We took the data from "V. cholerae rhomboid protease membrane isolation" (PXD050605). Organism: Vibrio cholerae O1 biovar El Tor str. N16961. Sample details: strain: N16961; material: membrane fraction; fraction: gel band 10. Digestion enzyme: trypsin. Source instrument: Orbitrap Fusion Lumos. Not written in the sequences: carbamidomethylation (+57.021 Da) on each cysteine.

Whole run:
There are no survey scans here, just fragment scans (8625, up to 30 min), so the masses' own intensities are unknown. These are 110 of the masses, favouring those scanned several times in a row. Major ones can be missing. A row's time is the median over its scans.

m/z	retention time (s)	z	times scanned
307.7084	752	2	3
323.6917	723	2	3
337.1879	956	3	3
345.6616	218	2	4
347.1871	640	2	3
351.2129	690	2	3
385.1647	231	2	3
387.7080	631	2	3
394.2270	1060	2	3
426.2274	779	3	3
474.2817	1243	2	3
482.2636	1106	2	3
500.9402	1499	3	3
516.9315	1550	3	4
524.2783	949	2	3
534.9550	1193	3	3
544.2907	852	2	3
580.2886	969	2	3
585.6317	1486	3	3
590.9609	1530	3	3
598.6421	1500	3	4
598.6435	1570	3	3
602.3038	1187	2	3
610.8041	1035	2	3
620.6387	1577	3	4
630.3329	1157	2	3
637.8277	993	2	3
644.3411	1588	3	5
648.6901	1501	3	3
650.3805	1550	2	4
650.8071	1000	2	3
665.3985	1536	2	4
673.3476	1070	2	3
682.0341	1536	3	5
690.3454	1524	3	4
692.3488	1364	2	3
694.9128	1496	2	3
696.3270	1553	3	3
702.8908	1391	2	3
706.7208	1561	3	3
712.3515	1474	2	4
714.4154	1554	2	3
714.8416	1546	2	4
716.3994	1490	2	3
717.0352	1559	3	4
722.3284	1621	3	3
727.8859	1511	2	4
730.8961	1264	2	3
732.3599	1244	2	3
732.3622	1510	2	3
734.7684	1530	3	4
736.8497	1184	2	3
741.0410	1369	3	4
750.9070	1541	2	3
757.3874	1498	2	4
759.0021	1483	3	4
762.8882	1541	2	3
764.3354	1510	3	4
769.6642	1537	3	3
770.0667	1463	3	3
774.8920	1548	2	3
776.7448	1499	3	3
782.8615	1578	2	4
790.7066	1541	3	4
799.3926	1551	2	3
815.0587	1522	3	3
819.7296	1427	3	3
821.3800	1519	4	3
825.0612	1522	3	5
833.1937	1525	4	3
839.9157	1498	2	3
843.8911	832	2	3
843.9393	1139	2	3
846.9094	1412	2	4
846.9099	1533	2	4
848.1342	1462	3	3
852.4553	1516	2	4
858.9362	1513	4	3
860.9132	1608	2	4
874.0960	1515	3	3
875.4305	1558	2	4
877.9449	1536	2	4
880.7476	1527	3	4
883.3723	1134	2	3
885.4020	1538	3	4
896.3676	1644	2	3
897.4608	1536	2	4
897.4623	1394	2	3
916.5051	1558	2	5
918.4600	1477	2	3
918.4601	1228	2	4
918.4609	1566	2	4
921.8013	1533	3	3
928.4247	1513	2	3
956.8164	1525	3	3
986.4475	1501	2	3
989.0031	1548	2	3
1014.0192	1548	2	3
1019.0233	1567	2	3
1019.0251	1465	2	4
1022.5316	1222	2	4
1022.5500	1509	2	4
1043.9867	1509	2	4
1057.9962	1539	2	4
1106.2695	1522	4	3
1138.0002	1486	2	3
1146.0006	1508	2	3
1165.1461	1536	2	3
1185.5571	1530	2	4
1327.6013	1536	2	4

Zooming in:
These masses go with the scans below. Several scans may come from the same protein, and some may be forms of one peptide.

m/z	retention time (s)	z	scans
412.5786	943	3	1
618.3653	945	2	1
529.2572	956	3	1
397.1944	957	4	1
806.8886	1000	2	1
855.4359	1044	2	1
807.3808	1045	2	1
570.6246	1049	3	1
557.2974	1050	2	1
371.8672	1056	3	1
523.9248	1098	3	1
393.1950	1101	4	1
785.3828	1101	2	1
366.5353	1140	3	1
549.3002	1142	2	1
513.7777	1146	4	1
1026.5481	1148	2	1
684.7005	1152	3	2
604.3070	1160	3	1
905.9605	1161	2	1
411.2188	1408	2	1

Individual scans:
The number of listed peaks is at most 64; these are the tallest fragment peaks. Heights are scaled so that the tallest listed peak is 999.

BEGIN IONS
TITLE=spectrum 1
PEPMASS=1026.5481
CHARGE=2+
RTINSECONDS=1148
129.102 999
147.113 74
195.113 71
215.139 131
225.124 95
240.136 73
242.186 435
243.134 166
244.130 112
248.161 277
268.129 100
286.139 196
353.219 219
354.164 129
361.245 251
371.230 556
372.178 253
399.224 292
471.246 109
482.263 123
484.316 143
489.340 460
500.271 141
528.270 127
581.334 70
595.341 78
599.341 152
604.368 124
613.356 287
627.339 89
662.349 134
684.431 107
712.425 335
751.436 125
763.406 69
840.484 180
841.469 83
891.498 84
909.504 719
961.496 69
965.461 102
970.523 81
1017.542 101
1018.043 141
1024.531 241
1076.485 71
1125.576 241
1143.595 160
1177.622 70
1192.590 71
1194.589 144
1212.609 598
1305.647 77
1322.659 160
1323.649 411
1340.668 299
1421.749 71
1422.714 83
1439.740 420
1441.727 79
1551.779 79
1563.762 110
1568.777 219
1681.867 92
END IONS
Proposed sequence: LKELEVQSTDGTFDKLTK
Confidence: almost certain
Source protein: Small ribosomal subunit protein uS2 (rpsB, Q9KPV2)
Peak labels:
| m/z | ion |
|---|---|
| 129.102 | y_1-18 |
| 909.504 | y_8 |
| 1212.609 | y_11 |
| 371.230 | b_3 |
| 489.340 | y_4 |
| 242.186 | b_2 |
| 1439.740 | y_13 |
| 1323.649 | y_12-17 |
| 712.425 | b_6 |
| 1340.668 | y_12 |
| 613.356 | b_5 |
| 248.161 | y_2 |
| 372.178 | internal ELE |
| 361.245 | y_3 |
| 1024.531 | y_9 |
| 1125.576 | y_10 |
| 1568.777 | y_14 |
| 353.219 | b_3-18 |
| 840.484 | b_7 |
| 243.134 | internal EL |
| 1143.595 | b_10 |
| 1322.659 | y_12-18 |
| 484.316 | b_4 |
| 500.271 | internal KELE |
| 1018.043 | prec-17^2 |
| 215.139 | internal LT |
| 354.164 | internal ELE-18 |
| 751.436 | y_6 |
| 604.368 | y_5 |
| 244.130 | internal DK |
| 1563.762 | b_14 |
| 471.246 | internal ELEV |
| 684.431 | a_6 |
| 1017.542 | prec-18^2 |
| 225.124 | internal EL-18 |
| 1681.867 | y_15 |
| 891.498 | y_8-18 |
| 1422.714 | y_13-17 |
| 595.341 | b_5-18 |
| 147.113 | y_1 |
| 961.496 | y_17-17^2 |

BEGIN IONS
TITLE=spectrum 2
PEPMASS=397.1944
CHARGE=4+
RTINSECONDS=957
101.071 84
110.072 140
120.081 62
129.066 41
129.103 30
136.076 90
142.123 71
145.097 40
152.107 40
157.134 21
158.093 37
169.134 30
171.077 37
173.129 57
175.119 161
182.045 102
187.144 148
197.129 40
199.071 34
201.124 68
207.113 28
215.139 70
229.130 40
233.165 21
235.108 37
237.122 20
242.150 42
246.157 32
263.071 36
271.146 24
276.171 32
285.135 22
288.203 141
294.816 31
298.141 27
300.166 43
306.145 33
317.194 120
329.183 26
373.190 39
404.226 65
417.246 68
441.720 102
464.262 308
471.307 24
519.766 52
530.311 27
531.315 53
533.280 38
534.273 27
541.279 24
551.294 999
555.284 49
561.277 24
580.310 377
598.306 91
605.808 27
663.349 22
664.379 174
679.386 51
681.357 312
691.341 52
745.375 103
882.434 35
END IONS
Proposed sequence: DM(+15.99)LTAGVHFGHQTR
Confidence: almost certain
Source protein: Small ribosomal subunit protein uS2 (rpsB, Q9KPV2)
Peak labels:
| m/z | ion |
|---|---|
| 175.119 | y_1 |
| 110.072 | immonium H |
| 745.375 | y_6 |
| 441.720 | y_7^2 |
| 598.306 | y_5 |
| 101.071 | immonium Q |
| 404.226 | y_3 |
| 120.081 | immonium F |
| 519.766 | y_9^2 |
| 555.284 | y_10^2 |
| 373.190 | y_6^2 |
| 158.093 | y_1-17 |
| 263.071 | b_2 |
| 882.434 | y_7 |
| 199.071 | b_2-64 |
| 294.816 | y_7^3 |
| 605.808 | y_11^2 |
| 271.146 | y_4^2 |
Probable second peptide in the scan: GAISFAAR [z=2] - b_2 129.066, b_3 242.150, y_2 246.157, y_3 317.194, b_4 329.183, y_4 464.262, y_5 551.294, y_6 664.379

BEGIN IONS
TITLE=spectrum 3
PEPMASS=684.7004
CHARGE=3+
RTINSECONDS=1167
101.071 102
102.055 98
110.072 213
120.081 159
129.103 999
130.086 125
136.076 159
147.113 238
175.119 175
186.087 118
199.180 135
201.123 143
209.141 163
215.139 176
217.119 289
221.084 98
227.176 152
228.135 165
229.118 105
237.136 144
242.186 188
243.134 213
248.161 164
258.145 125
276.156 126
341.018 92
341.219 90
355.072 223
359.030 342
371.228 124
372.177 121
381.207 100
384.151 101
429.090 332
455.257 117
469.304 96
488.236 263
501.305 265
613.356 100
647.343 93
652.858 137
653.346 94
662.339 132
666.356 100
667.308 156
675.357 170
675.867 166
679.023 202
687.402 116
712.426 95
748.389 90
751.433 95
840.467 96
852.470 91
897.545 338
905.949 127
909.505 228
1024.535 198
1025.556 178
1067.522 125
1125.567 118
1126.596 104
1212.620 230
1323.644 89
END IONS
The same neutral mass as scan 1, at another charge and at about the same time. Shared peaks include scan 1's b_6, y_1, y_2, y_6, y_8, y_9, y_10 and y_11.
Proposed sequence: LKELEVQSTDGTFDKLTK
Confidence: almost certain
Source protein: Small ribosomal subunit protein uS2 (rpsB, Q9KPV2)
Peak labels:
| m/z | ion |
|---|---|
| 129.103 | y_1-18 |
| 147.113 | y_1 |
| 1212.620 | y_11 |
| 909.505 | y_8 |
| 679.023 | prec-17^3 |
| 1024.535 | y_9 |
| 242.186 | b_2 |
| 248.161 | y_2 |
| 120.081 | immonium F |
| 905.949 | y_16^2 |
| 130.086 | y_1-17 |
| 371.228 | b_3 |
| 372.177 | internal ELE |
| 1125.567 | y_10 |
| 455.257 | y_8^2 |
| 101.071 | immonium Q |
| 613.356 | b_5 |
| 102.055 | immonium E |
| 751.433 | y_6 |
| 712.426 | b_6 |
| 852.470 | y_7 |
| 1323.644 | y_12-17 |

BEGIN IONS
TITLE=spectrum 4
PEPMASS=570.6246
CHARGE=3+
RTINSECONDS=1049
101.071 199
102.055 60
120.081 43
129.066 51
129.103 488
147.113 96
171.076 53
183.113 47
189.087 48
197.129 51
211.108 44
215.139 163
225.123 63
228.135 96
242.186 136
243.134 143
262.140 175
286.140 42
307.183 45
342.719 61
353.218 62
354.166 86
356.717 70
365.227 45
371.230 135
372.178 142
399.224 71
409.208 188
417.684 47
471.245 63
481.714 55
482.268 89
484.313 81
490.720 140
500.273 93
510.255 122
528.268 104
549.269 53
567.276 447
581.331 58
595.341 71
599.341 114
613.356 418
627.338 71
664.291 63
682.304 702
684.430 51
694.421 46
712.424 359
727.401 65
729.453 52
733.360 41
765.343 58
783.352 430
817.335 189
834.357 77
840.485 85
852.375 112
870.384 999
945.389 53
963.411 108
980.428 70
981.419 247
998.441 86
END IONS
Relative to scan 3, this peptide measures about 342.23 Da lighter. Recurring here: that scan's b_2, b_3, b_5, b_6 and y_1. Moved by the same mass: that scan's y_6 to 409.208 (y_3 here), y_7 to 510.255 (y_4 here), y_8 to 567.276 (y_5 here), y_9 to 682.304 (y_6 here), y_10 to 783.352 (y_7 here).
Proposed sequence: LKELEVQSTDGTFDK
Confidence: almost certain
Source protein: Small ribosomal subunit protein uS2 (rpsB, Q9KPV2)
Peak labels:
| m/z | ion |
|---|---|
| 870.384 | y_8 |
| 682.304 | y_6 |
| 129.103 | y_1-18 |
| 567.276 | y_5 |
| 783.352 | y_7 |
| 613.356 | b_5 |
| 712.424 | b_6 |
| 981.419 | y_9-17 |
| 101.071 | immonium Q |
| 409.208 | y_3 |
| 262.140 | y_2 |
| 215.139 | internal EL-28 |
| 243.134 | internal EL |
| 372.178 | internal ELE |
| 490.720 | y_9-18^2 |
| 242.186 | b_2 |
| 371.230 | b_3 |
| 510.255 | y_4 |
| 852.375 | y_8-18 |
| 228.135 | internal VQ |
| 147.113 | y_1 |
| 500.273 | internal KELE |
| 998.441 | y_9 |
| 354.166 | internal ELE-18 |
| 840.485 | b_7 |
| 484.313 | b_4 |
| 595.341 | b_5-18 |
| 980.428 | y_9-18 |
| 356.717 | b_6^2 |
| 664.291 | y_6-18 |
| 225.123 | internal EL-18 |
| 471.245 | internal ELEV |
| 353.218 | b_3-18 |
| 102.055 | immonium E |
| 765.343 | y_7-18 |
| 171.076 | internal ST-18 |
| 684.430 | a_6 |
| 189.087 | internal ST |
| 694.421 | b_6-18 |
| 307.183 | b_5^2 |
| 120.081 | immonium F |

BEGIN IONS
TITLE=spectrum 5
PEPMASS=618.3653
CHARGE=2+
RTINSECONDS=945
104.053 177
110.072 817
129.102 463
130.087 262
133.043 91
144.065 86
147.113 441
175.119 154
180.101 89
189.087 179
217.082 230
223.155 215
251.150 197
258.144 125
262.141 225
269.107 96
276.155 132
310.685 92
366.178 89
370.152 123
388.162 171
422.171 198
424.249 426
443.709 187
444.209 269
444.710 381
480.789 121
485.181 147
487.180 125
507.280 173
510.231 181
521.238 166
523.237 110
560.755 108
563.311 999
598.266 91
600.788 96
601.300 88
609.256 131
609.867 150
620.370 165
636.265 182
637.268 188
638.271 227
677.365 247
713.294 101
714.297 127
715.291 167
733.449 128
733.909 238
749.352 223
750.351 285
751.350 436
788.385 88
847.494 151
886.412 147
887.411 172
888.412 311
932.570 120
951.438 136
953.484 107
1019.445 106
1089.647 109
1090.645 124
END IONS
Proposed sequence: NRVHIINLEK
Confidence: almost certain
Source protein: Small ribosomal subunit protein uS2 (rpsB, Q9KPV2)
Peak labels:
| m/z | ion |
|---|---|
| 110.072 | immonium H |
| 129.102 | y_1-18 |
| 147.113 | y_1 |
| 424.249 | b_7^2 |
| 130.087 | y_1-17 |
| 507.280 | b_4 |
| 620.370 | b_5 |
| 847.494 | b_7 |
| 276.155 | y_2 |
| 733.449 | b_6 |
| 258.144 | y_2-18 |
| 480.789 | b_8^2 |
| 310.685 | b_5^2 |
Probable second peptide in the scan: DTMHLDVCDK [z=2] - b_2 217.082, y_2 262.141, y_3 422.171, b_4 485.181, y_4 521.238, b_5 598.266, y_5 636.265, b_6 713.294, y_6 749.352, y_7 886.412

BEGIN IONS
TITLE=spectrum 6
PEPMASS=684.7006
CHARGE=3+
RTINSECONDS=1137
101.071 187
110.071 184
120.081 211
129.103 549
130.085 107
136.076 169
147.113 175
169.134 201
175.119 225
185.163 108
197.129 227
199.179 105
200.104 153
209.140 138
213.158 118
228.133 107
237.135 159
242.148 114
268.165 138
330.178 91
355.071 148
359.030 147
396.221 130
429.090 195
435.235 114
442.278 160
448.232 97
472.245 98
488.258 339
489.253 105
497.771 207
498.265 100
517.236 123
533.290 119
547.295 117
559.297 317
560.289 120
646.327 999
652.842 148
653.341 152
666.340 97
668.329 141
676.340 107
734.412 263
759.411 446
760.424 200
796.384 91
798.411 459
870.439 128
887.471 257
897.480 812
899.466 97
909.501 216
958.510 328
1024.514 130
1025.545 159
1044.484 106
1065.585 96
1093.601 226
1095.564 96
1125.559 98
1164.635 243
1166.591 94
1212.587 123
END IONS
The same precursor as scan 3. The peaks in common include scan 3's y_1, y_8, y_9 and y_10.
Proposed sequence: LKELEVQSTDGTFDKLTK
Confidence: highly likely
Source protein: Small ribosomal subunit protein uS2 (rpsB, Q9KPV2)
Peak labels:
| m/z | ion |
|---|---|
| 909.501 | y_8 |
| 120.081 | immonium F |
| 147.113 | y_1 |
| 1024.514 | y_9 |
| 1212.587 | y_11 |
| 130.085 | y_1-17 |
| 1125.559 | y_10 |

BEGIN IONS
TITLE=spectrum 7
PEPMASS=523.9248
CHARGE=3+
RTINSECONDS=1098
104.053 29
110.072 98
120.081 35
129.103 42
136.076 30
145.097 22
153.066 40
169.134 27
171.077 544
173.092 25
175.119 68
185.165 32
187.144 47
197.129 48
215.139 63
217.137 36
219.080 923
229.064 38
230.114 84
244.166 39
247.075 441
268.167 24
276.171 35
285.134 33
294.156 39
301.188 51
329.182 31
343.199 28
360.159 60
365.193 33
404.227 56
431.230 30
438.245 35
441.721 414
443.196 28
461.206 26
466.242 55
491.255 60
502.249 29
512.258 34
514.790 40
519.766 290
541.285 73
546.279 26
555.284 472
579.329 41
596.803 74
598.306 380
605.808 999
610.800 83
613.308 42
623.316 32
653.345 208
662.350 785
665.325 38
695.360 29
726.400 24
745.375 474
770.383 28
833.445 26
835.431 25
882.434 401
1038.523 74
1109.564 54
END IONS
Relative to scan 2, this peptide measures about 16.00 Da lighter. The peaks in common include that scan's y_3, y_5, y_6, y_7, y_7^2, y_9^2, y_10^2 and y_11^2. Shifted by that mass: that scan's b_2 to 247.075.
Proposed sequence: DMLTAGVHFGHQTR
Confidence: almost certain
Source protein: Small ribosomal subunit protein uS2 (rpsB, Q9KPV2)
Peak labels:
| m/z | ion |
|---|---|
| 605.808 | y_11^2 |
| 219.080 | a_2 |
| 662.350 | y_12^2 |
| 745.375 | y_6 |
| 555.284 | y_10^2 |
| 247.075 | b_2 |
| 441.721 | y_7^2 |
| 882.434 | y_7 |
| 598.306 | y_5 |
| 519.766 | y_9^2 |
| 653.345 | y_12-18^2 |
| 110.072 | immonium H |
| 230.114 | internal QT |
| 596.803 | y_11-18^2 |
| 1038.523 | y_9 |
| 541.285 | y_4 |
| 175.119 | y_1 |
| 215.139 | internal LT |
| 491.255 | y_8^2 |
| 360.159 | b_3 |
| 404.227 | y_3 |
| 1109.564 | y_10 |
| 197.129 | internal LT-18 |
| 187.144 | internal LT-28 |
| 294.156 | internal GVH |
| 229.064 | b_2-18 |
| 120.081 | immonium F |
| 365.193 | internal AGVH |
| 285.134 | internal HF |
| 329.182 | internal TAGV |
| 104.053 | immonium M |
| 343.199 | internal LTAG |
| 443.196 | b_4-18 |
| 461.206 | b_4 |
| 546.279 | y_10-18^2 |
| 173.092 | internal TA |
| 145.097 | internal TA-28 |

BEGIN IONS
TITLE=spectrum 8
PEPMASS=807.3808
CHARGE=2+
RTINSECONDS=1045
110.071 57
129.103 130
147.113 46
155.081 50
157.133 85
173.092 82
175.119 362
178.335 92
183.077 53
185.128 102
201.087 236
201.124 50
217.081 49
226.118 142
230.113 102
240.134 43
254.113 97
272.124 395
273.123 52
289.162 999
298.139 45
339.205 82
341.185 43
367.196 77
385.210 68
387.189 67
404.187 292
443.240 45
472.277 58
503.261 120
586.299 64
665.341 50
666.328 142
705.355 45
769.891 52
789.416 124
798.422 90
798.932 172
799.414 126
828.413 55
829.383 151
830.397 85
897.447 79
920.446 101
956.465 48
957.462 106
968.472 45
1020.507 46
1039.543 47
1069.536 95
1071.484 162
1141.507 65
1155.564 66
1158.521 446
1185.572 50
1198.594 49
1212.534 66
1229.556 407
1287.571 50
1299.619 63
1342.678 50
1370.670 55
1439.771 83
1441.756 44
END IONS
Proposed sequence: EAALASNQYYVN(+0.98)NR
Confidence: highly likely
Close rivals: EAALASNQYYVNN(+0.98)R, less likely
Source protein: Small ribosomal subunit protein uS2 (rpsB, Q9KPV2)
Peak labels for the leading candidate:
| m/z | ion |
|---|---|
| 289.162 | y_2 |
| 1158.521 | y_9 |
| 1229.556 | y_10 |
| 272.124 | b_3 |
| 175.119 | y_1 |
| 404.187 | y_3 |
| 201.087 | b_2 |
| 1071.484 | y_8 |
| 829.383 | y_6 |
| 666.328 | y_5 |
| 503.261 | y_4 |
| 185.128 | internal AL |
| 254.113 | b_3-18 |
| 157.133 | internal AL-28 |
| 173.092 | a_2 |
| 367.196 | b_4-18 |
| 385.210 | b_4 |
| 1212.534 | y_10-17 |
| 183.077 | b_2-18 |

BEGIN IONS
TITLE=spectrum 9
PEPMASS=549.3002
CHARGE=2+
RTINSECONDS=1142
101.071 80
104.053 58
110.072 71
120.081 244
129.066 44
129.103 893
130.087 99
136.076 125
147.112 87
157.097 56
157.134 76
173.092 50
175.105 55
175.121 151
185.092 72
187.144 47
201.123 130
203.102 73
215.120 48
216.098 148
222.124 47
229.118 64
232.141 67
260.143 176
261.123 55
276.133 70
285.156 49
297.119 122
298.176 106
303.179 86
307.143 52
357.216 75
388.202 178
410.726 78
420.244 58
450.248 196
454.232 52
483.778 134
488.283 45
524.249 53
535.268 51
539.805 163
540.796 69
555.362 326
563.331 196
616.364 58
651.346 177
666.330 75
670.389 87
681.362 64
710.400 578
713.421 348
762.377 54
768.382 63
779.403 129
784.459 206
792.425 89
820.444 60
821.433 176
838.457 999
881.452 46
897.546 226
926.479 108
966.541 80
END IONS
Proposed sequence: MKQFIFGAR
Confidence: almost certain
Source protein: Small ribosomal subunit protein uS2 (rpsB, Q9KPV2)
Peak labels:
| m/z | ion |
|---|---|
| 838.457 | y_7 |
| 710.400 | y_6 |
| 120.081 | immonium F |
| 563.331 | y_5 |
| 450.248 | y_4 |
| 388.202 | b_3 |
| 260.143 | b_2 |
| 821.433 | y_7-17 |
| 175.121 | y_1 |
| 483.778 | y_8^2 |
| 303.179 | y_3 |
| 101.071 | immonium Q |
| 966.541 | y_8 |
| 276.133 | internal FGA |
| 540.796 | prec-17^2 |
| 104.053 | immonium M |
| 535.268 | b_4 |
Probable second peptide in the scan: ATFQYLAER [z=2] - b_2 173.092, y_4 488.283, y_5 651.346, y_6 779.403, y_7 926.479

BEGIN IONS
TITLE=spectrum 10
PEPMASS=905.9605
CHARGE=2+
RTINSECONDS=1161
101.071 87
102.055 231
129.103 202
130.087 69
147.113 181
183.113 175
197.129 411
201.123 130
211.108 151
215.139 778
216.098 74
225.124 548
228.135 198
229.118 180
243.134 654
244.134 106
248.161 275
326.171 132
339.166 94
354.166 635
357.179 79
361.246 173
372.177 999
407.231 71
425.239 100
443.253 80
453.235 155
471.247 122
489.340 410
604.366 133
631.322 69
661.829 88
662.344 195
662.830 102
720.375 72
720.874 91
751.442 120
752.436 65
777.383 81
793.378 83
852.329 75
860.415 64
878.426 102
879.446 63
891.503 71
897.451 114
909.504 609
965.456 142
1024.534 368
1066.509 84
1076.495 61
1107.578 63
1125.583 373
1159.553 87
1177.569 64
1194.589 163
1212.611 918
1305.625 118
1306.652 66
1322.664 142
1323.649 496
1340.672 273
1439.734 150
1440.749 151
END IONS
Relative to scan 3, this peptide measures about 241.17 Da lighter. Recurring here: that scan's y_1, y_2, y_6, y_8, y_9, y_10 and y_11. Shifted by that mass: that scan's b_5 to 372.177 (b_3 here), b_6 to 471.247 (b_4 here).
Proposed sequence: ELEVQSTDGTFDKLTK
Confidence: almost certain
Source protein: Small ribosomal subunit protein uS2 (rpsB, Q9KPV2)
Peak labels:
| m/z | ion |
|---|---|
| 372.177 | b_3 |
| 1212.611 | y_11 |
| 215.139 | a_2 |
| 243.134 | b_2 |
| 354.166 | b_3-18 |
| 909.504 | y_8 |
| 225.124 | b_2-18 |
| 1323.649 | y_12-17 |
| 489.340 | y_4 |
| 1125.583 | y_10 |
| 1024.534 | y_9 |
| 248.161 | y_2 |
| 1340.672 | y_12 |
| 102.055 | a_1 |
| 129.103 | y_1-18 |
| 228.135 | internal VQ |
| 147.113 | y_1 |
| 229.118 | internal EV |
| 361.246 | y_3 |
| 453.235 | b_4-18 |
| 211.108 | internal EV-18 |
| 1440.749 | y_13+i |
| 1439.734 | y_13 |
| 1322.664 | y_12-18 |
| 604.366 | y_5 |
| 201.123 | internal EV-28 |
| 471.247 | b_4 |
| 751.442 | y_6 |
| 897.451 | prec-17^2 |
| 339.166 | internal EVQ-18 |
| 720.874 | y_13^2+i |
| 661.829 | y_12-18^2 |
| 101.071 | immonium Q |
| 443.253 | a_4 |
| 357.179 | internal EVQ |
| 216.098 | internal QS |
| 720.375 | y_13^2 |
| 891.503 | y_8-18 |
| 130.087 | y_1-17 |
| 1107.578 | y_10-18 |

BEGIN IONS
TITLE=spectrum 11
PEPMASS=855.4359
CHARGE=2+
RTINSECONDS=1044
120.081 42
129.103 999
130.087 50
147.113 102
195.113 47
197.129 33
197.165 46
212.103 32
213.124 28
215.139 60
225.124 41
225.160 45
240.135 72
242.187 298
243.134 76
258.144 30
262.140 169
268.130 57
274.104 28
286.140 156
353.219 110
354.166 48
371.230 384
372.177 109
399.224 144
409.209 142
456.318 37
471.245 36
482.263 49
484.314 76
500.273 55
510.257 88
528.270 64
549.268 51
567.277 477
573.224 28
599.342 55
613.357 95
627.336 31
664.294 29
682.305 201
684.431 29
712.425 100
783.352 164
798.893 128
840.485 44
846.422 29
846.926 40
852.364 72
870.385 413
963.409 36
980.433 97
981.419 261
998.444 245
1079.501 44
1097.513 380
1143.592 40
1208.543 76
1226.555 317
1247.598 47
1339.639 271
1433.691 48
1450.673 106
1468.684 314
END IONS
Same neutral mass as scan 4, in a different charge state and at about the same time. The peaks in common include that scan's y_2, y_3, y_4, y_5, y_6, y_7, y_8 and y_9.
Proposed sequence: LKELEVQSTDGTFDK
Confidence: almost certain
Source protein: Small ribosomal subunit protein uS2 (rpsB, Q9KPV2)
Peak labels:
| m/z | ion |
|---|---|
| 129.103 | y_1-18 |
| 567.277 | y_5 |
| 870.385 | y_8 |
| 371.230 | b_3 |
| 1097.513 | y_10 |
| 1226.555 | y_11 |
| 1468.684 | y_13 |
| 242.187 | b_2 |
| 1339.639 | y_12 |
| 981.419 | y_9-17 |
| 998.444 | y_9 |
| 682.305 | y_6 |
| 262.140 | y_2 |
| 783.352 | y_7 |
| 409.209 | y_3 |
| 798.893 | y_14^2 |
| 353.219 | b_3-18 |
| 372.177 | internal ELE |
| 1450.673 | y_13-18 |
| 147.113 | y_1 |
| 712.425 | b_6 |
| 980.433 | y_9-18 |
| 613.357 | b_5 |
| 510.257 | y_4 |
| 243.134 | internal EL |
| 484.314 | b_4 |
| 1208.543 | y_11-18 |
| 240.135 | internal KE-18 |
| 215.139 | internal EL-28 |
| 500.273 | internal KELE |
| 130.087 | y_1-17 |
| 354.166 | internal ELE-18 |
| 225.160 | b_2-17 |
| 1079.501 | y_10-18 |
| 840.485 | b_7 |
| 120.081 | immonium F |
| 225.124 | internal EL-18 |
| 846.926 | prec-17^2 |
| 1143.592 | b_10 |
| 456.318 | a_4 |
| 471.245 | internal ELEV |
| 258.144 | internal KE |
| 664.294 | y_6-18 |
| 846.422 | prec-18^2 |
| 684.431 | a_6 |
| 274.104 | internal TDG |

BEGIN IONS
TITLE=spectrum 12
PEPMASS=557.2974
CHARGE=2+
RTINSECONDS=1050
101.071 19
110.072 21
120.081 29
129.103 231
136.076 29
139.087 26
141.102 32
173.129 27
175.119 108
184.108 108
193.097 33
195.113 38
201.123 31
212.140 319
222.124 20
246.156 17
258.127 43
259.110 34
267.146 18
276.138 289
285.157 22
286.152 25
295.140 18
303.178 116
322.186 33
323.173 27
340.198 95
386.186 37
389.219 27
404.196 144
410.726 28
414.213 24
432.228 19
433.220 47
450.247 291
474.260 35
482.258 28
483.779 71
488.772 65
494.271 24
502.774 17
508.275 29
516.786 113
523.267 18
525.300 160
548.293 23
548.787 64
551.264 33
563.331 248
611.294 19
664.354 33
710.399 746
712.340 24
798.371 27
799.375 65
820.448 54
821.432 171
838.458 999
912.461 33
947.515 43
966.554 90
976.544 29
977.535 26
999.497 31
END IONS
Against scan 9, this peptide measures about 15.99 Da heavier. Recurring here: scan 9's y_1, y_3, y_4, y_5, y_6, y_7, y_8 and y_8^2. Moved by the same mass: scan 9's b_2 to 276.138, b_3 to 404.196, b_4 to 551.264.
Proposed sequence: M(+15.99)KQFIFGAR
Confidence: almost certain
Source protein: Small ribosomal subunit protein uS2 (rpsB, Q9KPV2)
Peak labels:
| m/z | ion |
|---|---|
| 838.458 | y_7 |
| 710.399 | y_6 |
| 212.140 | b_2-64 |
| 450.247 | y_4 |
| 276.138 | b_2 |
| 563.331 | y_5 |
| 821.432 | y_7-17 |
| 525.300 | prec-64^2 |
| 404.196 | b_3 |
| 303.178 | y_3 |
| 175.119 | y_1 |
| 340.198 | b_3-64 |
| 966.554 | y_8 |
| 483.779 | y_8^2 |
| 548.787 | prec-17^2 |
| 433.220 | y_4-17 |
| 258.127 | b_2-18 |
| 386.186 | b_3-18 |
| 259.110 | b_2-17 |
| 664.354 | b_5 |
| 551.264 | b_4 |
| 120.081 | immonium F |
| 389.219 | internal QFI |
| 286.152 | y_3-17 |
| 548.293 | prec-18^2 |
| 101.071 | immonium Q |
| 523.267 | a_4 |
| 246.156 | y_2 |

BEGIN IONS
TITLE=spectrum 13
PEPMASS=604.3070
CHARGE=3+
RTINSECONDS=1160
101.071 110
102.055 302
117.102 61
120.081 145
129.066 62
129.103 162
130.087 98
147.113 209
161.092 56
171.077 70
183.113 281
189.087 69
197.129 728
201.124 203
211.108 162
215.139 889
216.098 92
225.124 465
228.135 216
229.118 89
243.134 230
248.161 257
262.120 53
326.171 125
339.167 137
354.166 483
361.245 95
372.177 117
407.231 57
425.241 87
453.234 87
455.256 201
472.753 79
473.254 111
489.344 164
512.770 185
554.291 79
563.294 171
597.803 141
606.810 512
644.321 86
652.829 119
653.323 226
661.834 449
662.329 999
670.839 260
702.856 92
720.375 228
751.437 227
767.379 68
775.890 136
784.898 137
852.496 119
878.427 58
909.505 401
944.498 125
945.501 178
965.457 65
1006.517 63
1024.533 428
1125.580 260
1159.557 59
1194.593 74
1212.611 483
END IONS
The same neutral mass as scan 10, in a different charge state and at about the same time. The peaks in common include that scan's y_3, y_4, y_6, y_8, y_9, y_10, y_11 and y_13^2.
Proposed sequence: ELEVQSTDGTFDKLTK
Confidence: almost certain
Source protein: Small ribosomal subunit protein uS2 (rpsB, Q9KPV2)
Peak labels:
| m/z | ion |
|---|---|
| 662.329 | y_12-17^2 |
| 215.139 | a_2 |
| 606.810 | y_11^2 |
| 1212.611 | y_11 |
| 354.166 | b_3-18 |
| 225.124 | b_2-18 |
| 661.834 | y_12-18^2 |
| 1024.533 | y_9 |
| 909.505 | y_8 |
| 102.055 | a_1 |
| 670.839 | y_12^2 |
| 1125.580 | y_10 |
| 248.161 | y_2 |
| 243.134 | b_2 |
| 720.375 | y_13^2 |
| 751.437 | y_6 |
| 228.135 | internal VQ |
| 147.113 | y_1 |
| 201.124 | internal EV-28 |
| 455.256 | y_8^2 |
| 512.770 | y_9^2 |
| 563.294 | y_10^2 |
| 489.344 | y_4 |
| 211.108 | internal EV-18 |
| 129.103 | y_1-18 |
| 120.081 | immonium F |
| 597.803 | y_11-18^2 |
| 784.898 | y_14^2 |
| 775.890 | y_14-18^2 |
| 372.177 | b_3 |
| 101.071 | immonium Q |
| 130.087 | y_1-17 |
| 361.245 | y_3 |
| 216.098 | internal QS |
| 229.118 | internal EV |
| 453.234 | b_4-18 |
| 554.291 | y_10-18^2 |
| 1194.593 | y_11-18 |
| 171.077 | internal ST-18 |
| 189.087 | internal ST |
| 1006.517 | y_9-18 |
| 161.092 | internal ST-28 |

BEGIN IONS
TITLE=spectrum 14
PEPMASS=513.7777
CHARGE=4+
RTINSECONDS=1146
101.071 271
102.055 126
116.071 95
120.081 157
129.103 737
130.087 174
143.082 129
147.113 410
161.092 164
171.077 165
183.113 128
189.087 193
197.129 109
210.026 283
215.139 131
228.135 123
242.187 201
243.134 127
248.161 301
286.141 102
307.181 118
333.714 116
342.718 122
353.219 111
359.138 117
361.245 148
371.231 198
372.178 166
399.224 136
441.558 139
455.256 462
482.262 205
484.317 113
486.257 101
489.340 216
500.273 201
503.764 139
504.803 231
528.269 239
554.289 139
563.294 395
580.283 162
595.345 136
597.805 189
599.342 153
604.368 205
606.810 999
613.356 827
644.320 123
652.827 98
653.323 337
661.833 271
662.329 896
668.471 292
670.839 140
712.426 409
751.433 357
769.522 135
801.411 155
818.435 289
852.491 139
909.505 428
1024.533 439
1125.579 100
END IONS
Same neutral mass as scan 1, in a different charge state and at about the same time. Recurring here: that scan's y_2, y_3, y_4, y_5, y_6, y_8, y_9 and y_10.
Proposed sequence: LKELEVQSTDGTFDKLTK
Confidence: almost certain
Source protein: Small ribosomal subunit protein uS2 (rpsB, Q9KPV2)
Peak labels:
| m/z | ion |
|---|---|
| 606.810 | y_11^2 |
| 662.329 | y_12-17^2 |
| 613.356 | b_5 |
| 129.103 | y_1-18 |
| 455.256 | y_8^2 |
| 1024.533 | y_9 |
| 909.505 | y_8 |
| 147.113 | y_1 |
| 712.426 | b_6 |
| 563.294 | y_10^2 |
| 751.433 | y_6 |
| 248.161 | y_2 |
| 101.071 | immonium Q |
| 661.833 | y_12-18^2 |
| 489.340 | y_4 |
| 604.368 | y_5 |
| 500.273 | internal KELE |
| 242.187 | b_2 |
| 371.231 | b_3 |
| 189.087 | internal ST |
| 597.805 | y_11-18^2 |
| 130.087 | y_1-17 |
| 372.178 | internal ELE |
| 171.077 | internal ST-18 |
| 161.092 | internal ST-28 |
| 120.081 | immonium F |
| 361.245 | y_3 |
| 670.839 | y_12^2 |
| 503.764 | y_9-18^2 |
| 554.289 | y_10-18^2 |
| 852.491 | y_7 |
| 595.345 | b_5-18 |
| 215.139 | internal LT |
| 243.134 | internal EL |
| 102.055 | immonium E |
| 228.135 | internal VQ |
| 307.181 | b_5^2 |
| 484.317 | b_4 |
| 353.219 | b_3-18 |
| 197.129 | internal LT-18 |
| 1125.579 | y_10 |
| 116.071 | y_2-17^2 |

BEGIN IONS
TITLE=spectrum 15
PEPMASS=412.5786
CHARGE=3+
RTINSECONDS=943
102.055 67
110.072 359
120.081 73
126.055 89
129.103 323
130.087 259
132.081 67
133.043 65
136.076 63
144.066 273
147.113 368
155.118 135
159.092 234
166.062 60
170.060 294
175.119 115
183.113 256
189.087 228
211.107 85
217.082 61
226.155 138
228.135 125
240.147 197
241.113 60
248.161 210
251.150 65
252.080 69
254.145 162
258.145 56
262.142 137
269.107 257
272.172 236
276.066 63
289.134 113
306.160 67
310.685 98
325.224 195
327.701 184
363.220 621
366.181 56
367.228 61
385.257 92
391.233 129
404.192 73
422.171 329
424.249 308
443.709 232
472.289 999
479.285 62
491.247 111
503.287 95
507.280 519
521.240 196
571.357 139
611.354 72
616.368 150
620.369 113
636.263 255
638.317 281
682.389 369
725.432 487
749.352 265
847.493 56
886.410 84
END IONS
The same neutral mass as scan 5, in a different charge state and at about the same time. Recurring here: scan 5's b_4, b_5, b_5^2, b_7, b_7^2 and y_1.
Proposed sequence: NRVHIINLEK
Confidence: almost certain
Source protein: Small ribosomal subunit protein uS2 (rpsB, Q9KPV2)
Peak labels:
| m/z | ion |
|---|---|
| 507.280 | b_4 |
| 147.113 | y_1 |
| 110.072 | immonium H |
| 129.103 | y_1-18 |
| 424.249 | b_7^2 |
| 130.087 | y_1-17 |
| 254.145 | b_4^2 |
| 616.368 | y_5 |
| 620.369 | b_5 |
| 310.685 | b_5^2 |
| 503.287 | y_4 |
| 102.055 | immonium E |
| 479.285 | a_4 |
| 367.228 | b_6^2 |
| 847.493 | b_7 |
| 258.145 | y_2-18 |
Probable second peptide in the scan: DTMHLDVCDK [z=3] - b_2 217.082, y_2 262.142, y_3 422.171, y_4 521.240, y_5 636.263, y_6 749.352, y_7 886.410

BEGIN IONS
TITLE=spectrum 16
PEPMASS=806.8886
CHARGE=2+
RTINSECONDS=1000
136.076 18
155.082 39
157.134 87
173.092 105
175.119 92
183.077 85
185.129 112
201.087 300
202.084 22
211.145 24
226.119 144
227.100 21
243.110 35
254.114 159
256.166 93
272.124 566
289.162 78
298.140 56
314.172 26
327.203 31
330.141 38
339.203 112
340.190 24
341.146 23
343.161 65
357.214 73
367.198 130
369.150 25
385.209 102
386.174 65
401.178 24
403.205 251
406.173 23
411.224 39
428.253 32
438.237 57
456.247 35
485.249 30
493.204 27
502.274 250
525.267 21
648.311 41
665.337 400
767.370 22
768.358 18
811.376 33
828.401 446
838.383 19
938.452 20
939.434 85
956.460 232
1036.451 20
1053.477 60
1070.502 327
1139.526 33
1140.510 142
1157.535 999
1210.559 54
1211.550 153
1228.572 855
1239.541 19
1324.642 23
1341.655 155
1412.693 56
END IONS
Compared with scan 8, this peptide measures about 0.98 Da lighter. Recurring here: that scan's b_2, b_3, b_4, y_1 and y_2. Moved by the same mass: that scan's y_3 to 403.205, y_4 to 502.274, y_5 to 665.337, y_6 to 828.401, y_8 to 1070.502.
Proposed sequence: EAALASNQYYVNNR
Confidence: almost certain
Source protein: Small ribosomal subunit protein uS2 (rpsB, Q9KPV2)
Peak labels:
| m/z | ion |
|---|---|
| 1157.535 | y_9 |
| 1228.572 | y_10 |
| 272.124 | b_3 |
| 828.401 | y_6 |
| 665.337 | y_5 |
| 1070.502 | y_8 |
| 201.087 | b_2 |
| 403.205 | y_3 |
| 502.274 | y_4 |
| 956.460 | y_7 |
| 254.114 | b_3-18 |
| 1341.655 | y_11 |
| 1211.550 | y_10-17 |
| 1140.510 | y_9-17 |
| 367.198 | b_4-18 |
| 185.129 | internal AL |
| 173.092 | a_2 |
| 385.209 | b_4 |
| 256.166 | internal AAL |
| 175.119 | y_1 |
| 157.134 | internal AL-28 |
| 183.077 | b_2-18 |
| 939.434 | y_7-17 |
| 289.162 | y_2 |
| 357.214 | a_4 |
| 1053.477 | y_8-17 |
| 438.237 | b_5-18 |
| 1412.693 | y_12 |
| 648.311 | y_5-17 |
| 330.141 | internal SNQ |
| 456.247 | b_5 |
| 243.110 | internal NQ |
| 1139.526 | y_9-18 |
| 811.376 | y_6-17 |
| 428.253 | a_5 |
| 327.203 | internal AALA |
| 485.249 | y_4-17 |
| 493.204 | internal SNQY |
| 401.178 | internal ASNQ |
| 406.173 | internal NQY |
| 767.370 | b_8-18 |
| 202.084 | internal SN |
| 525.267 | b_6-18 |
| 768.358 | b_8-17 |
| 136.076 | immonium Y |

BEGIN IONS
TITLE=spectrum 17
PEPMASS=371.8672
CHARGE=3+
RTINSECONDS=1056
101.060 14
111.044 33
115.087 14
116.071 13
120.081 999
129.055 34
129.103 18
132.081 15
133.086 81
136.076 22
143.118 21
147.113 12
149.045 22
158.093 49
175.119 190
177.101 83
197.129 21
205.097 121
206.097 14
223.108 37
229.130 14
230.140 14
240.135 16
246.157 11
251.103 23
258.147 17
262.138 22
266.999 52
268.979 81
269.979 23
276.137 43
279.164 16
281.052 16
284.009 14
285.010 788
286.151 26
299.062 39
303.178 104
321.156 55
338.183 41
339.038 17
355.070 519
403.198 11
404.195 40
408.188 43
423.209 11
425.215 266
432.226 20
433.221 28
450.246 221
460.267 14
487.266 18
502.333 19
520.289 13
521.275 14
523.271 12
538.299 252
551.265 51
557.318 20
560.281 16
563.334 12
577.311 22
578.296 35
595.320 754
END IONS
The same neutral mass as scan 12, at another charge and at about the same time. Recurring here: scan 12's b_2, b_3, b_4, y_1, y_2, y_3, y_4 and y_5.
Proposed sequence: M(+15.99)KQFIFGAR
Confidence: almost certain
Source protein: Small ribosomal subunit protein uS2 (rpsB, Q9KPV2)
Peak labels:
| m/z | ion |
|---|---|
| 120.081 | immonium F |
| 450.246 | y_4 |
| 175.119 | y_1 |
| 303.178 | y_3 |
| 551.265 | b_4 |
| 158.093 | y_1-17 |
| 276.137 | b_2 |
| 404.195 | b_3 |
| 433.221 | y_4-17 |
| 286.151 | y_3-17 |
| 487.266 | b_4-64 |
| 229.130 | y_2-17 |
| 523.271 | a_4 |
| 563.334 | y_5 |
| 246.157 | y_2 |

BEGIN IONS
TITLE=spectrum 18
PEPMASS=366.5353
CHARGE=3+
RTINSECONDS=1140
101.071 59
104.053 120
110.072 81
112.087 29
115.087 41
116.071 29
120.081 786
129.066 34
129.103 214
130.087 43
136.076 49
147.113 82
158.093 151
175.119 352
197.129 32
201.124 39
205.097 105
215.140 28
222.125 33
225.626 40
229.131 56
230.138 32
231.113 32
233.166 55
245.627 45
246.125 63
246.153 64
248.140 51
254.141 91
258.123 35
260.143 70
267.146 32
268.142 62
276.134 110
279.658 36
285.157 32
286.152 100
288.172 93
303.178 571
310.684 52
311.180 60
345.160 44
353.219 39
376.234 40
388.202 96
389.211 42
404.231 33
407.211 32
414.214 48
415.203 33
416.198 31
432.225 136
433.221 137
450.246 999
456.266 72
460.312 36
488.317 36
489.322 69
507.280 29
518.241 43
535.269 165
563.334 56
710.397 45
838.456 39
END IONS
The same neutral mass as scan 9, at another charge and at about the same time. The peaks in common include scan 9's b_3, b_4, y_1, y_3, y_4, y_5, y_6 and y_7.
Proposed sequence: MKQFIFGAR
Confidence: almost certain
Source protein: Small ribosomal subunit protein uS2 (rpsB, Q9KPV2)
Peak labels:
| m/z | ion |
|---|---|
| 450.246 | y_4 |
| 120.081 | immonium F |
| 303.178 | y_3 |
| 175.119 | y_1 |
| 535.269 | b_4 |
| 158.093 | y_1-17 |
| 433.221 | y_4-17 |
| 104.053 | immonium M |
| 276.134 | internal QF |
| 205.097 | internal FG |
| 286.152 | y_3-17 |
| 388.202 | b_3 |
| 260.143 | b_2 |
| 246.153 | y_2 |
| 268.142 | b_4^2 |
| 101.071 | immonium Q |
| 563.334 | y_5 |
| 229.131 | y_2-17 |
| 248.140 | internal QF-28 |
| 710.397 | y_6 |
| 518.241 | b_4-17 |
| 389.211 | b_6-18^2 |
| 225.626 | y_4^2 |
| 838.456 | y_7 |
| 129.066 | internal GA |
| 404.231 | internal KQF |
| 112.087 | immonium R-17 |

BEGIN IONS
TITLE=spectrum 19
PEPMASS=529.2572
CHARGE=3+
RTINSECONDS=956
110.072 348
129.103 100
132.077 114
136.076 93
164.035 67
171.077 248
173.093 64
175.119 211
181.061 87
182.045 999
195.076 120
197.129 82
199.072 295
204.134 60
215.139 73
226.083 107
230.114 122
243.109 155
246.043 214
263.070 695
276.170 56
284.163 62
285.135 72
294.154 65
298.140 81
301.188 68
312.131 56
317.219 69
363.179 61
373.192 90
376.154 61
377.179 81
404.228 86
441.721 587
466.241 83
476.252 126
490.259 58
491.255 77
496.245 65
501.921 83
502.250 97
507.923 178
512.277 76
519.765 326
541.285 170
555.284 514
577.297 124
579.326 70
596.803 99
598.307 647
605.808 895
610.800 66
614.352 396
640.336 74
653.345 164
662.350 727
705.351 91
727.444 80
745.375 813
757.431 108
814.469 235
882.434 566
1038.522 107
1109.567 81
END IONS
The same neutral mass as scan 2, in a different charge state and at about the same time. Shared peaks include scan 2's y_5, y_6, y_6^2, y_7, y_7^2, y_9^2, y_10^2 and y_11^2.
Proposed sequence: DM(+15.99)LTAGVHFGHQTR
Confidence: almost certain
Source protein: Small ribosomal subunit protein uS2 (rpsB, Q9KPV2)
Peak labels:
| m/z | ion |
|---|---|
| 605.808 | y_11^2 |
| 745.375 | y_6 |
| 662.350 | y_12^2 |
| 263.070 | b_2 |
| 598.307 | y_5 |
| 441.721 | y_7^2 |
| 882.434 | y_7 |
| 555.284 | y_10^2 |
| 110.072 | immonium H |
| 519.765 | y_9^2 |
| 199.072 | b_2-64 |
| 175.119 | y_1 |
| 507.923 | prec-64^3 |
| 541.285 | y_4 |
| 653.345 | y_12-18^2 |
| 230.114 | internal QT |
| 1038.522 | y_9 |
| 596.803 | y_11-18^2 |
| 373.192 | y_6^2 |
| 404.228 | y_3 |
| 197.129 | internal LT-18 |
| 1109.567 | y_10 |
| 491.255 | y_8^2 |
| 215.139 | internal LT |
| 285.135 | internal HF |
| 294.154 | internal GVH |
| 173.093 | internal TA |
| 376.154 | b_3 |
| 276.170 | y_2 |

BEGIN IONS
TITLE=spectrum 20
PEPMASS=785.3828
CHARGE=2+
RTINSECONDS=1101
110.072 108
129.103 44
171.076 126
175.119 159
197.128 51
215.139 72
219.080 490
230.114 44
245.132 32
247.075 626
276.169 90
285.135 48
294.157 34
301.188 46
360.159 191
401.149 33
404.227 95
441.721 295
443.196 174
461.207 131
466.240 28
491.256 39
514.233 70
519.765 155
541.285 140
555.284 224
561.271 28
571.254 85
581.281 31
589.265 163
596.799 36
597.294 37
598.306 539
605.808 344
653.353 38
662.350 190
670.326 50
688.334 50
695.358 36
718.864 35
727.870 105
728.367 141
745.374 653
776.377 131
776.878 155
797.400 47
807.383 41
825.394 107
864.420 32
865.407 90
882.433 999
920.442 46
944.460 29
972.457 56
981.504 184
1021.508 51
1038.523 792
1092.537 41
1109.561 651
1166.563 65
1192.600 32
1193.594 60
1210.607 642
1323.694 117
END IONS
The same neutral mass as scan 7, in a different charge state and at about the same time. Shared peaks include scan 7's y_7^2, y_8^2, y_9, y_9^2, y_10, y_10^2, y_11^2 and y_12^2.
Proposed sequence: DMLTAGVHFGHQTR
Confidence: almost certain
Source protein: Small ribosomal subunit protein uS2 (rpsB, Q9KPV2)
Peak labels:
| m/z | ion |
|---|---|
| 882.433 | y_7 |
| 1038.523 | y_9 |
| 745.374 | y_6 |
| 1109.561 | y_10 |
| 1210.607 | y_11 |
| 247.075 | b_2 |
| 598.306 | y_5 |
| 219.080 | a_2 |
| 605.808 | y_11^2 |
| 441.721 | y_7^2 |
| 555.284 | y_10^2 |
| 360.159 | b_3 |
| 662.350 | y_12^2 |
| 981.504 | y_8 |
| 443.196 | b_4-18 |
| 589.265 | b_6 |
| 175.119 | y_1 |
| 776.878 | prec-17^2 |
| 519.765 | y_9^2 |
| 728.367 | y_13^2+i |
| 541.285 | y_4 |
| 461.207 | b_4 |
| 776.377 | prec-18^2 |
| 1323.694 | y_12 |
| 110.072 | immonium H |
| 825.394 | b_8 |
| 727.870 | y_13^2 |
| 404.227 | y_3 |
| 865.407 | y_7-17 |
| 276.169 | y_2 |
| 571.254 | b_6-18 |
| 215.139 | internal LT |
| 514.233 | b_5-18 |
| 972.457 | b_9 |
| 197.128 | internal LT-18 |
| 670.326 | b_7-18 |
| 688.334 | b_7 |
| 285.135 | internal HF |
| 797.400 | a_8 |
| 230.114 | internal QT |
| 807.383 | b_8-18 |
| 1092.537 | y_10-17 |
| 491.256 | y_8^2 |
| 597.294 | y_11-17^2 |
| 596.799 | y_11-18^2 |
| 718.864 | y_13-18^2 |
| 294.157 | internal GVH |
| 864.420 | y_7-18 |
| 1192.600 | y_11-18 |
| 245.132 | internal ML |
| 581.281 | y_5-17 |
| 944.460 | a_9 |
| 561.271 | a_6 |

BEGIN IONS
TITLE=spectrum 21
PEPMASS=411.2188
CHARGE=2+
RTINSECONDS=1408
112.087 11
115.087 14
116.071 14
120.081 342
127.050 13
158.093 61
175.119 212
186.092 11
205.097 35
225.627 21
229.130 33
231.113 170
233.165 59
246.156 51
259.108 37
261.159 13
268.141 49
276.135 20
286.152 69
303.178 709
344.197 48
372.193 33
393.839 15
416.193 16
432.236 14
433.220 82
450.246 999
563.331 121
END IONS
Compared with scan 18, the neutral mass is about 276.16 Da lighter. Recurring here: scan 18's y_1, y_2, y_3, y_4, y_4^2 and y_5. Moved by the same mass: that scan's b_4 to 259.108 (b_2 here).
Proposed sequence: (-17.03)-QFIFGAR
Confidence: almost certain
Source protein: Small ribosomal subunit protein uS2 (rpsB, Q9KPV2)
Peak labels:
| m/z | ion |
|---|---|
| 450.246 | y_4 |
| 303.178 | y_3 |
| 120.081 | immonium F |
| 175.119 | y_1 |
| 231.113 | a_2 |
| 563.331 | y_5 |
| 433.220 | y_4-17 |
| 286.152 | y_3-17 |
| 158.093 | y_1-17 |
| 233.165 | internal FI-28 |
| 246.156 | y_2 |
| 344.197 | a_3 |
| 259.108 | b_2 |
| 205.097 | internal FG |
| 229.130 | y_2-17 |
| 372.193 | b_3 |
| 225.627 | y_4^2 |
| 276.135 | internal FGA |
| 432.236 | y_4-18 |
| 261.159 | internal FI |
| 112.087 | immonium R-17 |

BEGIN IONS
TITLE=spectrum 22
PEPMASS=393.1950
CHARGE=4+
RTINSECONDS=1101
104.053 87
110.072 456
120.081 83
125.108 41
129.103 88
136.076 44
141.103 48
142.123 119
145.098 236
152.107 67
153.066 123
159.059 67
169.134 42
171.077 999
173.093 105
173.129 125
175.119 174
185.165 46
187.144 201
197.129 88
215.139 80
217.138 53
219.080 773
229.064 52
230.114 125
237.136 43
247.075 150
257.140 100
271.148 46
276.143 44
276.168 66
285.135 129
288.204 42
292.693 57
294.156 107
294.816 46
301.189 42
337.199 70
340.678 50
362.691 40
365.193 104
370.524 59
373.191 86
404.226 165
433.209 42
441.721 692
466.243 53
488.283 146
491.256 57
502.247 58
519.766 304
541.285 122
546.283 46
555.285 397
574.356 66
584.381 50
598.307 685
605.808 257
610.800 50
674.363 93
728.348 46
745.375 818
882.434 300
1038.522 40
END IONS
Same neutral mass as scan 20, at another charge and at about the same time. The peaks in common include that scan's y_6, y_7, y_7^2, y_8^2, y_9, y_9^2, y_10^2 and y_11^2.
Proposed sequence: DMLTAGVHFGHQTR
Confidence: almost certain
Source protein: Small ribosomal subunit protein uS2 (rpsB, Q9KPV2)
Peak labels:
| m/z | ion |
|---|---|
| 745.375 | y_6 |
| 219.080 | a_2 |
| 441.721 | y_7^2 |
| 598.307 | y_5 |
| 110.072 | immonium H |
| 555.285 | y_10^2 |
| 519.766 | y_9^2 |
| 882.434 | y_7 |
| 605.808 | y_11^2 |
| 145.098 | internal TA-28 |
| 187.144 | internal LT-28 |
| 175.119 | y_1 |
| 404.226 | y_3 |
| 247.075 | b_2 |
| 285.135 | internal HF |
| 230.114 | internal QT |
| 541.285 | y_4 |
| 294.156 | internal GVH |
| 173.093 | internal TA |
| 365.193 | internal AGVH |
| 257.140 | internal HF-28 |
| 197.129 | internal LT-18 |
| 104.053 | immonium M |
| 373.191 | y_6^2 |
| 120.081 | immonium F |
| 215.139 | internal LT |
| 276.168 | y_2 |
| 370.524 | y_10^3 |
| 491.256 | y_8^2 |
| 229.064 | b_2-18 |
| 728.348 | y_6-17 |
| 271.148 | y_4^2 |
| 294.816 | y_7^3 |
| 546.283 | y_10-18^2 |
| 237.136 | internal VH |
| 433.209 | y_7-17^2 |
| 1038.522 | y_9 |

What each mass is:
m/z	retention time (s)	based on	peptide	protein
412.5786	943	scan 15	NRVHIINLEK	rpsB
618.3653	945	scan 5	NRVHIINLEK	rpsB
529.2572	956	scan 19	DM(+15.99)LTAGVHFGHQTR	rpsB
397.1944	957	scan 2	DM(+15.99)LTAGVHFGHQTR	rpsB
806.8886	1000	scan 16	EAALASNQYYVNNR	rpsB
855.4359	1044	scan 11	LKELEVQSTDGTFDK	rpsB
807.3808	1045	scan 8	EAALASNQYYVN(+0.98)NR (site uncertain)	rpsB
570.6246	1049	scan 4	LKELEVQSTDGTFDK	rpsB
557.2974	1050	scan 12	M(+15.99)KQFIFGAR	rpsB
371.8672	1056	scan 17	M(+15.99)KQFIFGAR	rpsB
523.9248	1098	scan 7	DMLTAGVHFGHQTR	rpsB
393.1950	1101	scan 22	DMLTAGVHFGHQTR	rpsB
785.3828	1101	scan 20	DMLTAGVHFGHQTR	rpsB
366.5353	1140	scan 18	MKQFIFGAR	rpsB
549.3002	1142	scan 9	MKQFIFGAR	rpsB
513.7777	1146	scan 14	LKELEVQSTDGTFDKLTK	rpsB
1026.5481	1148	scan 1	LKELEVQSTDGTFDKLTK	rpsB
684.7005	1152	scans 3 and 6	LKELEVQSTDGTFDKLTK	rpsB
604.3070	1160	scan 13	ELEVQSTDGTFDKLTK	rpsB
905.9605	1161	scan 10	ELEVQSTDGTFDKLTK	rpsB
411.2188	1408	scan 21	(-17.03)-QFIFGAR	rpsB

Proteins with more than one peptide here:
- Scans 1, 2, 3, 4, 5, 6, 7, 8, 9, 10, 11, 12, 13, 14, 15, 16, 17, 18, 19, 20, 21 and 22: 8 peptides of Small ribosomal subunit protein uS2 (rpsB, Q9KPV2). These scans cover residues 8-21, 27-45, 82-95 and 114-131 of its 242 residues.